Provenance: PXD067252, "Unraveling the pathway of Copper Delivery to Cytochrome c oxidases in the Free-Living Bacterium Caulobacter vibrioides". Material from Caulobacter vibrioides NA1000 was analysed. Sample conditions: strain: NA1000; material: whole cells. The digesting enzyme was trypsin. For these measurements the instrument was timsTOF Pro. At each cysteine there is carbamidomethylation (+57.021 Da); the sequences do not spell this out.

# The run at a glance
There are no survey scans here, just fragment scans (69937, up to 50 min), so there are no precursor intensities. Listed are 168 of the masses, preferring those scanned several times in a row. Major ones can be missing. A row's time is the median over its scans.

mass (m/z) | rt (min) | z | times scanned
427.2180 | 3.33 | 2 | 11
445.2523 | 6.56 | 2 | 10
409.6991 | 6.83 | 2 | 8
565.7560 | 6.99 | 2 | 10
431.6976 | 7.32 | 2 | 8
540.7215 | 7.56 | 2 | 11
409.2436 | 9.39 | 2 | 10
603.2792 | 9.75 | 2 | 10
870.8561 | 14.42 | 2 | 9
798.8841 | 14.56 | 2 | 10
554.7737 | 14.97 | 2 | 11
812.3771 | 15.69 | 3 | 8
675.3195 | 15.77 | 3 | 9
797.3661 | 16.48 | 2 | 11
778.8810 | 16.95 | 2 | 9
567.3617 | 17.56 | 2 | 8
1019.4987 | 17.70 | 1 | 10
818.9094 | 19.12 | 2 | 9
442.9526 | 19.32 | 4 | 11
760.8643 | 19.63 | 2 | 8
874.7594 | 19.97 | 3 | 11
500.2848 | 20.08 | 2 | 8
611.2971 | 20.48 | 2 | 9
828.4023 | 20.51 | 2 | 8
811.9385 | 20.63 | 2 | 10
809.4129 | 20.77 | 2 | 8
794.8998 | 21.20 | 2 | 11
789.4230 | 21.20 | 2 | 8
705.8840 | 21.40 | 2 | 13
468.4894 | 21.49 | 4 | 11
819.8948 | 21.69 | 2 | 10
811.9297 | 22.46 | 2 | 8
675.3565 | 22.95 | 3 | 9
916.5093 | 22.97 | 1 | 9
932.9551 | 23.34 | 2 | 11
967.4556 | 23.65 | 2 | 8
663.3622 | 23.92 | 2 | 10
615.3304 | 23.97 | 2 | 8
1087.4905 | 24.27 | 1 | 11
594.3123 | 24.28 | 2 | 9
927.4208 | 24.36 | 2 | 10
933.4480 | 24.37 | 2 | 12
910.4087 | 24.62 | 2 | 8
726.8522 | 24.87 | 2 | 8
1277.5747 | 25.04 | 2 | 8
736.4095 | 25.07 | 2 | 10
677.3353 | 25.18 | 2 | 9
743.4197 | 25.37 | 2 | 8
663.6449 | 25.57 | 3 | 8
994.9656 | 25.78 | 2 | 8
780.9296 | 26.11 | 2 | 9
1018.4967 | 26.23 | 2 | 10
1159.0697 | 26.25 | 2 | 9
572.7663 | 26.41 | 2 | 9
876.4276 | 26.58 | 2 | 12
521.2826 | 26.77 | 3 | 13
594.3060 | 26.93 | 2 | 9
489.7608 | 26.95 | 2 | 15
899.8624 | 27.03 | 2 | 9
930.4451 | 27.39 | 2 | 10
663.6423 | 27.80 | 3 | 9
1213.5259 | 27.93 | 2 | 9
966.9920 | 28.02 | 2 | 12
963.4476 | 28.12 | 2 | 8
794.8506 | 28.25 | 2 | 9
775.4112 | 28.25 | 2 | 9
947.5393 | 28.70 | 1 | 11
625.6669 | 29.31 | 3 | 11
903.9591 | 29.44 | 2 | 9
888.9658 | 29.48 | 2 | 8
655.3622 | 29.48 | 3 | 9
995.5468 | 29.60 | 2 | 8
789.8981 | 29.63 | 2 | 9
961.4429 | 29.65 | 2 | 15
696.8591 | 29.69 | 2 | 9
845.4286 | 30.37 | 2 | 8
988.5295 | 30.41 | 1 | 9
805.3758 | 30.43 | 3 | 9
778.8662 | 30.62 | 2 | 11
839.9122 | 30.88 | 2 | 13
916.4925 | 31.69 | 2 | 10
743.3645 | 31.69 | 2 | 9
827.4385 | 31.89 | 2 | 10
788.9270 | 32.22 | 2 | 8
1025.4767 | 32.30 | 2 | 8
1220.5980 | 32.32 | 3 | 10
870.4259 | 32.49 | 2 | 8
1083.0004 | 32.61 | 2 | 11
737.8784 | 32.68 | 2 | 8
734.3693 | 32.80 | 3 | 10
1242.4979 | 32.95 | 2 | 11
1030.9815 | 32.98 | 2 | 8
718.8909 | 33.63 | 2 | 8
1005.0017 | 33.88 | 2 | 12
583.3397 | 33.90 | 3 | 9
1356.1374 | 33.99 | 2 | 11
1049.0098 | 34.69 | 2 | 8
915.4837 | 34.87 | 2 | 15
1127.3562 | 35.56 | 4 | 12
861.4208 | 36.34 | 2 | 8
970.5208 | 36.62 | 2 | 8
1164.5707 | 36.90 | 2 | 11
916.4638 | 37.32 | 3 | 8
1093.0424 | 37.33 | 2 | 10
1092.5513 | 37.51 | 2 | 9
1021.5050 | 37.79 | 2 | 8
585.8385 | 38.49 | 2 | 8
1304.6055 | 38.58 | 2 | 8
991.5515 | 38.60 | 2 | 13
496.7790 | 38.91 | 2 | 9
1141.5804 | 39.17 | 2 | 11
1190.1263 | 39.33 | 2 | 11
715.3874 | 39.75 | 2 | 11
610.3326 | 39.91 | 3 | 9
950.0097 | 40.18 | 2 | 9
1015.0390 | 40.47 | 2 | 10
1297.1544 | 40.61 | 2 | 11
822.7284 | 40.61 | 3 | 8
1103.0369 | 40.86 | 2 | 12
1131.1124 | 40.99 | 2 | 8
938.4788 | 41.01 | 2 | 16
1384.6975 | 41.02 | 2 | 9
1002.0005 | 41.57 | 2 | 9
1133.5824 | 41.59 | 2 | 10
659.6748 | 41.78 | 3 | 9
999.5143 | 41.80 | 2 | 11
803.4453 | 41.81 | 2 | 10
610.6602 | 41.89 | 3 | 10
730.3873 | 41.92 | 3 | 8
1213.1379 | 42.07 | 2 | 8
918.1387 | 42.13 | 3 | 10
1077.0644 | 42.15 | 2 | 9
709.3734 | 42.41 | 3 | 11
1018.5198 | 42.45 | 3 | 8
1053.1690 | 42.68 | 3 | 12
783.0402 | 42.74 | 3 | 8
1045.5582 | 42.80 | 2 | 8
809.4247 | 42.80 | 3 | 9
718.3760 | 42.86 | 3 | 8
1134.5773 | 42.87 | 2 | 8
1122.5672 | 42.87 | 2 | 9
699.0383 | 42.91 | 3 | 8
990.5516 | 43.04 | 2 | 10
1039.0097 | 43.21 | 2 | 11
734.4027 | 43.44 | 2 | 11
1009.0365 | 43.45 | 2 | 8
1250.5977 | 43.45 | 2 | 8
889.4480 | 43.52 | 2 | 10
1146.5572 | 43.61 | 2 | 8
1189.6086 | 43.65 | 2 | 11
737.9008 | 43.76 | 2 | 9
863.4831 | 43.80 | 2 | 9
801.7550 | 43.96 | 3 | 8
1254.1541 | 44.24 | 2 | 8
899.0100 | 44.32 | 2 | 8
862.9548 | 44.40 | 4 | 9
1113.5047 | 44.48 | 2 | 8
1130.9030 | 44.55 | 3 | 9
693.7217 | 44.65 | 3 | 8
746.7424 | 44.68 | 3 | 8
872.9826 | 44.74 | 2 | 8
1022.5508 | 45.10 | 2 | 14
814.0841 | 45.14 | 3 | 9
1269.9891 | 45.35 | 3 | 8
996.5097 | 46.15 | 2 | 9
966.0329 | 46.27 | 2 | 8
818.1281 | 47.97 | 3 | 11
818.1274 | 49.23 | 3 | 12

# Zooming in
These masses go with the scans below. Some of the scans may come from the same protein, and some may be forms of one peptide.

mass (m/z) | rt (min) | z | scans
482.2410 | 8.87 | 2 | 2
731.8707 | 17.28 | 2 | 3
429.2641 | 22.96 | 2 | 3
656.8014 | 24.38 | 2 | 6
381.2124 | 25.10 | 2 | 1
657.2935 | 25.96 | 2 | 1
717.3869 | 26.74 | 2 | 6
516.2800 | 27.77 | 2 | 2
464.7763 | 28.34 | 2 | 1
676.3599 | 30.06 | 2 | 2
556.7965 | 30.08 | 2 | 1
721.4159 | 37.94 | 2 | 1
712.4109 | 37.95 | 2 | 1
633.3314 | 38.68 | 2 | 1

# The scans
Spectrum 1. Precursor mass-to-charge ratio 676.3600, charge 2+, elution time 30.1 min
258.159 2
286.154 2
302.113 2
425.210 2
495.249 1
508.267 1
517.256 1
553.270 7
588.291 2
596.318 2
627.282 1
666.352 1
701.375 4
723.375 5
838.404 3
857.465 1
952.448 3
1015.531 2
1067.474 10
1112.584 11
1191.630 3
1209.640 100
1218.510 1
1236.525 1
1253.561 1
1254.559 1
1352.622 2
Potential peptides:
* AAPPGTGVIAGGPMR 99%
Labelled peaks:
y11++: 508.267
y5: 517.256
y6: 588.291
y13-H2O++: 596.318
y7: 701.375
y9: 857.465
y11: 1015.531
y12: 1112.584
y13-H2O: 1191.630
y13: 1209.640

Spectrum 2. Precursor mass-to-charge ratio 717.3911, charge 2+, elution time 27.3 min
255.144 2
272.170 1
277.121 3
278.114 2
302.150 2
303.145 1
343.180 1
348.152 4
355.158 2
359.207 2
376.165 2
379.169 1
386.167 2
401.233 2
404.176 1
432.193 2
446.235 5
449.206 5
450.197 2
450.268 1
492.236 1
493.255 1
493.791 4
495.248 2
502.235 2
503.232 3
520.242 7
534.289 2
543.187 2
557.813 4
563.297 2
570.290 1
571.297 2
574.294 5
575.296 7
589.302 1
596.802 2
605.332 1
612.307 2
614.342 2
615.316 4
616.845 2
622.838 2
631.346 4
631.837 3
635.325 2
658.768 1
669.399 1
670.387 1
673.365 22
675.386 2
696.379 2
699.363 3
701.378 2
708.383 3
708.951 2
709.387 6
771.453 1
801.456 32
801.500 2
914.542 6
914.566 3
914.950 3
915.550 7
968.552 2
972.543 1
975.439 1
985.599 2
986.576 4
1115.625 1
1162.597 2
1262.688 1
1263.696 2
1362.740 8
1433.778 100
Potential peptides:
* ATFEALKVQSSPR 99%
Labelled peaks:
y2-NH3: 255.144
y2: 272.170
b3-H2O: 302.150
y3: 359.207
y7++: 401.233
y4: 446.235
b4: 449.206
b5-H2O: 502.235
b5: 520.242
y10++: 557.813
y5: 574.294
b6-H2O: 615.316
y11-NH3++: 622.838
y11++: 631.346
y6: 673.365
prec-H2O++: 708.383
y7: 801.456
y8: 914.542
y9-NH3: 968.552
b11: 1162.597
y12: 1362.740
prec: 1433.778

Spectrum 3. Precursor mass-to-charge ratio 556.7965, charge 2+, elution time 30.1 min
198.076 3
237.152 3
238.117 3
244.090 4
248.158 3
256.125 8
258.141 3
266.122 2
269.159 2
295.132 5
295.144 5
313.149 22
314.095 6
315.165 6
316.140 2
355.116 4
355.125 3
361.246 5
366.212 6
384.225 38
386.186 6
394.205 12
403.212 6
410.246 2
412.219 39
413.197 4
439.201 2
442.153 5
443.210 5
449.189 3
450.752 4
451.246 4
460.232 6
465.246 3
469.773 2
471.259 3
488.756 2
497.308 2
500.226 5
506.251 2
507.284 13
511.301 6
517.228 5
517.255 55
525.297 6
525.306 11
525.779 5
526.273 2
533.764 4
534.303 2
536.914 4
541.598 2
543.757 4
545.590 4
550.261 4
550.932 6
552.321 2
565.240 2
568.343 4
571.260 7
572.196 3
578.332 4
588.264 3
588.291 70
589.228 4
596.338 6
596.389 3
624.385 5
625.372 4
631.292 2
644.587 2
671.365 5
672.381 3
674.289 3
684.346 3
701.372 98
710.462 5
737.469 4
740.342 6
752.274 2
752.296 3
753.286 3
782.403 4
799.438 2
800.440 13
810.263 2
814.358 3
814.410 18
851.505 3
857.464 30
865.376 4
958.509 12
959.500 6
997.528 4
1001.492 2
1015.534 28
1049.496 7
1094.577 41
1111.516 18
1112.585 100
Compared with scan 1, the neutral mass is about 239.13 Da lighter. Shared peaks include scan 1's y5, y6, y7, y9 and y11.
Potential peptides:
* PGTGVIAGGPMR 99%
Labelled peaks:
b3-H2O: 238.117
b3: 256.125
b4-H2O: 295.144
b4: 313.149
int GTGV: 315.165
a5: 384.225
y3-NH3: 386.186
b5-H2O: 394.205
y3: 403.212
b5: 412.219
y4-NH3: 443.210
y4: 460.232
a6: 497.308
y5-NH3: 500.226
y5: 517.255
b6: 525.306
a7: 568.343
y6-NH3: 571.260
b7-H2O: 578.332
y6: 588.291
b7: 596.338
y7-NH3: 684.346
y7: 701.372
y8: 800.440
y9: 857.464
y10: 958.509
y11-H2O: 997.528
y11: 1015.534
prec: 1112.585

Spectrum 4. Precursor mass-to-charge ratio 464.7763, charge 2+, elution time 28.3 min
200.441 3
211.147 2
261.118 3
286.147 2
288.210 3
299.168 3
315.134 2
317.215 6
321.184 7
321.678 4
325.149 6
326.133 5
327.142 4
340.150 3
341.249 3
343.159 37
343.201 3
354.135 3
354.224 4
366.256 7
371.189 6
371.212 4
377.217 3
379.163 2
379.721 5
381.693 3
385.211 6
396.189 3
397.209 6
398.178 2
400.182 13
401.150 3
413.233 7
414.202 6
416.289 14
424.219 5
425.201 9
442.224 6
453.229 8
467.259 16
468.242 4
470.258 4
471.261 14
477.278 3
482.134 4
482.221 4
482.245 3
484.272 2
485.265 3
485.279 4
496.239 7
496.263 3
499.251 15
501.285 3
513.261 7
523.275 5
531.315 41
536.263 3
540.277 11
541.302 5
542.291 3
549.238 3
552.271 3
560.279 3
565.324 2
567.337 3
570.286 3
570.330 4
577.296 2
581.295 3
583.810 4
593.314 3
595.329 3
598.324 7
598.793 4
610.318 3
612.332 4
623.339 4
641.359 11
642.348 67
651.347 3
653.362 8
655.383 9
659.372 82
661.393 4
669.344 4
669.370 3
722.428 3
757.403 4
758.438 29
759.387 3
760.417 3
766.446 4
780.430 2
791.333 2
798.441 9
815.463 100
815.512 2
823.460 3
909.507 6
Potential peptides:
* LGVQDVVAK 99%
Labelled peaks:
y3: 317.215
y6-H2O++: 321.184
y6-NH3++: 321.678
int VQD: 343.159
y7-NH3++: 371.212
y7++: 379.721
int GVQD: 400.182
y4: 416.289
b5-NH3: 496.239
b5: 513.261
y5: 531.315
b6: 612.332
y6-H2O: 641.359
y6-NH3: 642.348
y6: 659.372
y7: 758.438
y8-NH3: 798.441
y8: 815.463

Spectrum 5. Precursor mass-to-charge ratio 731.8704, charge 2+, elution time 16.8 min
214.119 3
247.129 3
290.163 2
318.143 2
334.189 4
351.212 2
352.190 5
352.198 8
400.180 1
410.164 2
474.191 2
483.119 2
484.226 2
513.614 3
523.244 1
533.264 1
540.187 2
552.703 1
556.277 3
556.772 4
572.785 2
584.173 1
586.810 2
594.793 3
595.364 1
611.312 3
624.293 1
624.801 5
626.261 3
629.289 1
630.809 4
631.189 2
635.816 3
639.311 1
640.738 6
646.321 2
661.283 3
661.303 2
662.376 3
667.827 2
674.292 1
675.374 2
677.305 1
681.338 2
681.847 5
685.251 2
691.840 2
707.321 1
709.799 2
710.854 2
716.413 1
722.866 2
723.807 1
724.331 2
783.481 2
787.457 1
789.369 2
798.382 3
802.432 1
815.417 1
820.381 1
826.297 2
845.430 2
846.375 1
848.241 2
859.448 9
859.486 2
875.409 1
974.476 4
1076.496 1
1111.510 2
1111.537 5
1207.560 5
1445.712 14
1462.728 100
Potential peptides:
* TLHHDGAGRWGAGK 99%
Labelled peaks:
b3-H2O: 334.189
b3: 352.198
y11++: 556.277
b11++: 594.793
y12++: 624.801
b6: 661.303
y13++: 681.338
prec-H2O++: 722.866
b8: 789.369
y8: 802.432
y9: 859.448
y10: 974.476
y11: 1111.537
prec: 1462.728

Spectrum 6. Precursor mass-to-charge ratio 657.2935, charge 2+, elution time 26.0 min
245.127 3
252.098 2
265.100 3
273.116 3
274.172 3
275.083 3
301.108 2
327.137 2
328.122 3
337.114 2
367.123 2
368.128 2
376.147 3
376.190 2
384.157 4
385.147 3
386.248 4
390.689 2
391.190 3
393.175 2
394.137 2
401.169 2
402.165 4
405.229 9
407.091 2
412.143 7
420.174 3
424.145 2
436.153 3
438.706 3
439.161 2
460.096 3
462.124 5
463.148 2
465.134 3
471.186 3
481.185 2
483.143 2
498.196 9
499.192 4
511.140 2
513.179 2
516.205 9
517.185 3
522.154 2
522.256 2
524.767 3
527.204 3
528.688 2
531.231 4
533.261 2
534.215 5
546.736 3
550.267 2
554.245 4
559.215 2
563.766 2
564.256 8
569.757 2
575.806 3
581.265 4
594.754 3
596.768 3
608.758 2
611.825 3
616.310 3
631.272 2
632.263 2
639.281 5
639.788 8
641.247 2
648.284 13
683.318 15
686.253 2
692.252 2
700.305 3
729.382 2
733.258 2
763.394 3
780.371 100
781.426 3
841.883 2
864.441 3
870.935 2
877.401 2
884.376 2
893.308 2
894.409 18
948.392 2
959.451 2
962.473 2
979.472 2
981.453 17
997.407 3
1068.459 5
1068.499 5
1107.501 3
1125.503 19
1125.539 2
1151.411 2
Potential peptides:
* STGSSNPYN(deam)MVR 98%
Labelled peaks:
y6++: 390.689
b5-H2O: 402.165
y3: 405.229
b5: 420.174
b6-H2O: 516.205
b6-NH3: 517.185
b6: 534.215
y10-H2O++: 554.245
b7: 631.272
prec-H2O++: 648.284
y5: 683.318
y6: 780.371
y7-NH3: 877.401
y7: 894.409
y8: 981.453
y10-H2O: 1107.501
y10: 1125.503

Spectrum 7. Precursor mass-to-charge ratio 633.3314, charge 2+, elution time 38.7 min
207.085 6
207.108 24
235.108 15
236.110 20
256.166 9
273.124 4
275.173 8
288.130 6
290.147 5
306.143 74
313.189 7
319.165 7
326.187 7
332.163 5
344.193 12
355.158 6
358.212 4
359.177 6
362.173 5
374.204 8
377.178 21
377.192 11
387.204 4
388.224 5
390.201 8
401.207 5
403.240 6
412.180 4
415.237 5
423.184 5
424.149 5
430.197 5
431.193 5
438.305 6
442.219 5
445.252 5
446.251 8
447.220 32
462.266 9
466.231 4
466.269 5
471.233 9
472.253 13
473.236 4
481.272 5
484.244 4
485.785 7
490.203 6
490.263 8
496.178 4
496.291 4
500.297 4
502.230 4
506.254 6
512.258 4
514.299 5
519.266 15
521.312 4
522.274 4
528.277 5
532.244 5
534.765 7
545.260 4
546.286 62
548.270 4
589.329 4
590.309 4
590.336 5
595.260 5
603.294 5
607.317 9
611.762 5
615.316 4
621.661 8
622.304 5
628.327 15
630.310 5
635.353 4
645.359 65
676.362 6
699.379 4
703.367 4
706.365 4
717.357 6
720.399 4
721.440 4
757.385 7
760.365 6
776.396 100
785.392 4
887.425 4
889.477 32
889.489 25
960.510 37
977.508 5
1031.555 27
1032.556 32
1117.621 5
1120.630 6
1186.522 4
Potential peptides:
* SFAALMVVGDQK 99%
Labelled peaks:
b2: 235.108
int AAL: 256.166
y2: 275.173
b3-H2O: 288.130
b3: 306.143
b4-H2O: 359.177
b4: 377.178
int AALM: 387.204
y3: 390.201
int ALMV: 415.237
y4-NH3: 430.197
y8++: 445.252
y4: 447.220
b5-H2O: 472.253
b5: 490.263
y5-H2O: 528.277
y5: 546.286
b6-H2O: 603.294
y6-NH3: 628.327
y6: 645.359
y7: 776.396
y8: 889.477
y9: 960.510
y10: 1031.555
y10 M+1: 1032.556

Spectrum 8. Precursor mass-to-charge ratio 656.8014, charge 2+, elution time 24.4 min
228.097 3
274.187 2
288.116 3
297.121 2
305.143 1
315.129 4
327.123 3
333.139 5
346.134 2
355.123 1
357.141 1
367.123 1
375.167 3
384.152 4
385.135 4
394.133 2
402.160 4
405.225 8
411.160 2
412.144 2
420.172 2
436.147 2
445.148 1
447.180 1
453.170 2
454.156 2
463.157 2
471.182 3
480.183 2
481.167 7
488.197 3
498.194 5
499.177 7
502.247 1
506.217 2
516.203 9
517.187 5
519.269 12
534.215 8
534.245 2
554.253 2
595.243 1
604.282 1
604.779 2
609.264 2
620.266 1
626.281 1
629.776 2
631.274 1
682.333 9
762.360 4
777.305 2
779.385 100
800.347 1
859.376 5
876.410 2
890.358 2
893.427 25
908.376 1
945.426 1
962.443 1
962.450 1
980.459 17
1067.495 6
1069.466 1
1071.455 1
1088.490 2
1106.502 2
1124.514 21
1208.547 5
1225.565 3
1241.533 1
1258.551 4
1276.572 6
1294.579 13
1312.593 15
Relative to scan 6, the neutral mass is about 0.98 Da lighter. The peaks in common include scan 6's b5, b6 and y3. Moved by the same mass: that scan's y5 to 682.333, y6 to 779.385, y7 to 893.427, y8 to 980.459, y10 to 1124.514.
Potential peptides:
* STGSSNPYNMVR 99%
Labelled peaks:
b3-H2O: 228.097
y2: 274.187
a4: 305.143
b4-H2O: 315.129
b4: 333.139
int GSSN: 346.134
int NPY: 375.167
b5-H2O: 402.160
y3: 405.225
b5: 420.172
y4-NH3: 502.247
a6: 506.217
b6-H2O: 516.203
b6-NH3: 517.187
y4: 519.269
b6: 534.215
y9++: 534.245
y11-H2O++: 604.282
y5: 682.333
y6-NH3: 762.360
b8-NH3: 777.305
y6: 779.385
y7-NH3: 876.410
b9-H2O: 890.358
y7: 893.427
b9: 908.376
y8-H2O: 962.450
y8: 980.459
y9: 1067.495
y10-H2O: 1106.502
y10: 1124.514
y11: 1225.565
prec: 1312.593

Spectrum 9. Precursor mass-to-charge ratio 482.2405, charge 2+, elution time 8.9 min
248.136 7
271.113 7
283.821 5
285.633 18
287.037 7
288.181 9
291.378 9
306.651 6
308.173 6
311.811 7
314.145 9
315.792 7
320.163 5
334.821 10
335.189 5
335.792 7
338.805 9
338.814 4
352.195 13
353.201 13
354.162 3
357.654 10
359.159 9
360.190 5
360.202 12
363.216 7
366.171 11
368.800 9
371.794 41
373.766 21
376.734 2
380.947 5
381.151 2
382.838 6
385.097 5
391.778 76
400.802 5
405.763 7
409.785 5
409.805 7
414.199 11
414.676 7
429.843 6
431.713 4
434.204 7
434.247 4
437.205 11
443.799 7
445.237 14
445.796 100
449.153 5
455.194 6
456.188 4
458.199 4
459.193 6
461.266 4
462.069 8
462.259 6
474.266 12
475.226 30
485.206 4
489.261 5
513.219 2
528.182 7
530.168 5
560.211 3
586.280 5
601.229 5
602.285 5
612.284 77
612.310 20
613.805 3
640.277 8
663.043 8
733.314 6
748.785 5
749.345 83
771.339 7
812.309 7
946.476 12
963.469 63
Compared with scan 5, the neutral mass is about 499.26 Da lighter. The peaks in common include scan 5's b3. Shifted by that mass, divided by the ion's charge: that scan's y10 to 475.226 (y5 here), y11 to 612.284 (y6 here), y11++ to 306.651 (y6++ here), y13++ to 431.713 (y8++ here).
Potential peptides:
* TLHHDGAGR 99%
Labelled peaks:
y6++: 306.651
b3: 352.195
y4: 360.202
y7-H2O++: 366.171
int HDGA: 381.151
y8++: 431.713
y5-NH3: 458.199
a4: 461.266
y5: 475.226
b4: 489.261
b5-H2O: 586.280
y6: 612.284
y7: 749.345
b8-H2O: 771.339

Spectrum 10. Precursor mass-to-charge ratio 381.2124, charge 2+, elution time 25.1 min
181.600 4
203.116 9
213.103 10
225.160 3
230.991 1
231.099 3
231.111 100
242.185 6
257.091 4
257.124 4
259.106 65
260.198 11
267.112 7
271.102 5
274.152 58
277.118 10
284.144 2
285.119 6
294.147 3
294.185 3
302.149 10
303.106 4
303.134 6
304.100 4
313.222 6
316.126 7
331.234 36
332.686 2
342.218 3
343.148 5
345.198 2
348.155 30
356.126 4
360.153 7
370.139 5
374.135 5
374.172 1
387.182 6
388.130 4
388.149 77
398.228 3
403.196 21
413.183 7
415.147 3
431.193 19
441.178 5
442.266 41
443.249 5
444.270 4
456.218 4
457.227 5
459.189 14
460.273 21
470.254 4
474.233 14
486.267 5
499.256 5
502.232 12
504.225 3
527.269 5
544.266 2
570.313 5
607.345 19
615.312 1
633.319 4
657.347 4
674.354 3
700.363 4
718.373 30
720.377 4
Potential peptides:
* AT(-h2o)FEALK 90%
Labelled peaks:
y2-H2O: 242.185
y2: 260.198
a3: 274.152
b3-H2O: 284.144
b3: 302.149
y3-H2O: 313.222
y3: 331.234
int FEA: 348.155
int T(-h2o)FE: 360.153
a4: 403.196
b4-H2O: 413.183
b4: 431.193
y4-H2O: 442.266
y4-NH3: 443.249
y4: 460.273
a5: 474.233
b5: 502.232
y5: 607.345
b6: 615.312

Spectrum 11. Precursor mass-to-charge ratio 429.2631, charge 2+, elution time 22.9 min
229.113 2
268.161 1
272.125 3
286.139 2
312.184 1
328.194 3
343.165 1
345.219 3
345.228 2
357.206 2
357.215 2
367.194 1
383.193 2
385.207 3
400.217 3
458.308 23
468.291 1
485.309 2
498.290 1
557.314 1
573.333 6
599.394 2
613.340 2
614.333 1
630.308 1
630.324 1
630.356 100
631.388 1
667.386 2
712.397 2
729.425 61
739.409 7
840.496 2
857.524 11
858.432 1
Potential peptides:
* KVGDILGR 99%
Labelled peaks:
b3-NH3: 268.161
int VGD: 272.125
int GDI: 286.139
y3-NH3: 328.194
y3: 345.228
b4-NH3: 383.193
int VGDI: 385.207
b4: 400.217
y4: 458.308
y5: 573.333
y6: 630.356
y7-NH3: 712.397
y7: 729.425
prec: 857.524

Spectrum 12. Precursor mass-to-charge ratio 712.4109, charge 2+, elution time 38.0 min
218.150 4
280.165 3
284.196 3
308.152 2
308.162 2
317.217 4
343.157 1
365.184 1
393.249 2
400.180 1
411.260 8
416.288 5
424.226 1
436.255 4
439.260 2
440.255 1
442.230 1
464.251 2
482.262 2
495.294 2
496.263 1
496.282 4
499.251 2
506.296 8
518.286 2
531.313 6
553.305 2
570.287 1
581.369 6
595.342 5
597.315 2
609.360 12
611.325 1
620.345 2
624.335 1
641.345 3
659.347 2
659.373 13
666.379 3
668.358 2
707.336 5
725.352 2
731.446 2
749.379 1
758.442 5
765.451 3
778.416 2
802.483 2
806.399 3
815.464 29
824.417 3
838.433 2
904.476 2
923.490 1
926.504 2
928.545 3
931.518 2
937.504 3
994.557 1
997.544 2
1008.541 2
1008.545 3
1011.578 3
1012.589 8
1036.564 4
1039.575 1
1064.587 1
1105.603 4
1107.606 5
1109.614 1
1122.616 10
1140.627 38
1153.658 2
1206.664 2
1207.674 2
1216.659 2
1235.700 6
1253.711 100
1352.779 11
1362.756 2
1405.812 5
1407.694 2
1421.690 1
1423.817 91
Compared with scan 4, the neutral mass is about 495.27 Da heavier. Shared peaks include scan 4's y3, y4, y5, y6, y7 and y8. Shifted by that mass: that scan's b5 to 1008.541 (b10 here), b6 to 1107.606 (b11 here).
Potential peptides:
* AVLET(-h2o)LGVQDVVAK 90%
Labelled peaks:
y2: 218.150
b3: 284.196
y3: 317.217
int GVQD: 400.180
y4: 416.288
int VQDV: 442.230
b5: 496.282
y10++: 506.296
y5: 531.313
a6: 581.369
b6: 609.360
y6: 659.373
b7: 666.379
y7: 758.442
b8: 765.451
y8: 815.464
y9: 928.545
y10-NH3: 994.557
b10: 1008.541
y10: 1011.578
b11: 1107.606
y11-H2O: 1122.616
y11: 1140.627
b12: 1206.664
b12 M+1: 1207.674
y12-H2O: 1235.700
y12: 1253.711
y13: 1352.779
prec: 1423.817

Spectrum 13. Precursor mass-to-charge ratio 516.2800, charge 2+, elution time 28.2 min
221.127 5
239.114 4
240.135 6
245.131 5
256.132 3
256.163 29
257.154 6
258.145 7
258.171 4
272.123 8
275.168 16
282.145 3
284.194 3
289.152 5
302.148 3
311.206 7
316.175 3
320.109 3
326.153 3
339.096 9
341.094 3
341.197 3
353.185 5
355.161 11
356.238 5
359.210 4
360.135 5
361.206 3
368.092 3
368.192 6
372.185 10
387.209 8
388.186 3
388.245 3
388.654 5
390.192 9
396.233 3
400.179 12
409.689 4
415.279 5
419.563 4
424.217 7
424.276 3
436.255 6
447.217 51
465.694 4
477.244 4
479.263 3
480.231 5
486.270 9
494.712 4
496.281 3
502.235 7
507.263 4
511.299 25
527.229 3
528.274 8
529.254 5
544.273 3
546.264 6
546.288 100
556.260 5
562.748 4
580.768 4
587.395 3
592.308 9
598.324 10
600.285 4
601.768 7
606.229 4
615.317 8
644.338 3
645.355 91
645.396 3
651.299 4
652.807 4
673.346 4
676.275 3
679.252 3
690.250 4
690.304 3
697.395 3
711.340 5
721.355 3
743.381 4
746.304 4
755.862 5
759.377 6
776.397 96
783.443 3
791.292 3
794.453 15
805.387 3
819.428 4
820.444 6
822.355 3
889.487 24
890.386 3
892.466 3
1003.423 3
Relative to scan 7, the neutral mass is about 234.10 Da lighter. The peaks in common include scan 7's y2, y3, y4, y5, y6, y7 and y8. Shifted by that mass: scan 7's b5 to 256.163 (b3 here).
Potential peptides:
* AALMVVGDQK 99%
Labelled peaks:
int LM: 245.131
b3: 256.163
y2-NH3: 258.145
int VGD: 272.123
y2: 275.168
a4: 359.210
y3-H2O: 372.185
b4: 387.209
y3: 390.192
int VGDQ: 400.179
y4: 447.217
b5: 486.270
y5-H2O: 528.274
y5-NH3: 529.254
y5: 546.288
y6: 645.355
y7-NH3: 759.377
y7: 776.397
y8: 889.487

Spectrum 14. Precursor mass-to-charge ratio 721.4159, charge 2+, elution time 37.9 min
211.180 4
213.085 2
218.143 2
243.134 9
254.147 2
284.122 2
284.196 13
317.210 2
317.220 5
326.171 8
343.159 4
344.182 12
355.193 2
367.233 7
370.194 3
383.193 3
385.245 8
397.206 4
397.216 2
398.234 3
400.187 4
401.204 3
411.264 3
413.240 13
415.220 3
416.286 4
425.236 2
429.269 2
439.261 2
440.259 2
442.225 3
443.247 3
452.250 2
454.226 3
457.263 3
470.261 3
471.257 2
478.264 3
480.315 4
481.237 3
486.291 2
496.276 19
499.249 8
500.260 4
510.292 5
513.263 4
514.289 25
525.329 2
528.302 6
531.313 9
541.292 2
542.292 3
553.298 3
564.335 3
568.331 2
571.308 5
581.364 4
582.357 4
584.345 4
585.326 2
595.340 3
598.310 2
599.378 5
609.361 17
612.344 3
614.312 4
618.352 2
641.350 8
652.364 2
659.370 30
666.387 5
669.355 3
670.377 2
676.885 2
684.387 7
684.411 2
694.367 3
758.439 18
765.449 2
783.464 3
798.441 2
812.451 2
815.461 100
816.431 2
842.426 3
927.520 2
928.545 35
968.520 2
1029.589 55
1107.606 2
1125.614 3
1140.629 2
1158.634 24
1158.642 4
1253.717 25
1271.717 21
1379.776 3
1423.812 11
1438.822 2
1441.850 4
Compared with scan 12, the neutral mass is about 18.01 Da heavier. Shared peaks include that scan's b3, y3, y4, y5, y6, y7, y8 and y9. Shifted by that mass: that scan's b5 to 514.289, b7 to 684.387, b8 to 783.464, b11 to 1125.614, y10 to 1029.589.
Potential peptides:
* AVLETLGVQDVVAK 99%
Labelled peaks:
int LE: 243.134
b3: 284.196
y3: 317.220
int LET-H2O: 326.171
int VQD: 343.159
int LET: 344.182
a4: 385.245
int ETLG: 401.204
b4: 413.240
y4: 416.286
int VQDV: 442.225
int VLET: 443.247
int LETL: 457.263
a5: 486.291
b5-H2O: 496.276
b5: 514.289
y5: 531.313
y11-NH3++: 571.308
b6-H2O: 609.361
y6: 659.370
b7-H2O: 666.387
y13-H2O++: 676.885
b7: 684.387
y7: 758.439
b8-H2O: 765.449
b8: 783.464
y8-NH3: 798.441
y8: 815.461
y9: 928.545
y10: 1029.589
b11-H2O: 1107.606
b11: 1125.614
y11-H2O: 1140.629
y11: 1158.634
y12-H2O: 1253.717
y12: 1271.717

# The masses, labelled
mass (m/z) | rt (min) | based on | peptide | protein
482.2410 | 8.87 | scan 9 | TLHHDGAGR | rpsE
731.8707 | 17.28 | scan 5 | TLHHDGAGRWGAGK | rpsE
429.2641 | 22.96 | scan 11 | KVGDILGR | rpsE
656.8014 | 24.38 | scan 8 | STGSSNPYNMVR | rpsE
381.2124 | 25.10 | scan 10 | AT(-h2o)FEALK | rpsE
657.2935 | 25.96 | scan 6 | STGSSNPYN(deam)MVR | rpsE
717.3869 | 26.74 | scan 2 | ATFEALKVQSSPR | rpsE
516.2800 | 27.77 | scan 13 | AALMVVGDQK | rpsE
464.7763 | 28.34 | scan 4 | LGVQDVVAK | rpsE
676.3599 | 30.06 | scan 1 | AAPPGTGVIAGGPMR | rpsE
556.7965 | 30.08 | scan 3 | PGTGVIAGGPMR | rpsE
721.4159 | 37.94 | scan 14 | AVLETLGVQDVVAK | rpsE
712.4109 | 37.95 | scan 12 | AVLET(-h2o)LGVQDVVAK | rpsE
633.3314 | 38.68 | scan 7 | SFAALMVVGDQK | rpsE

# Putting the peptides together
- Scans 1, 2, 3, 4, 5, 6, 7, 8, 9, 10, 11, 12, 13 and 14: 12 peptides of Small ribosomal subunit protein uS5 (rpsE, B8H4F1). These scans cover residues 52-63, 101-114, 119-172 and 181-188 of its 201 residues.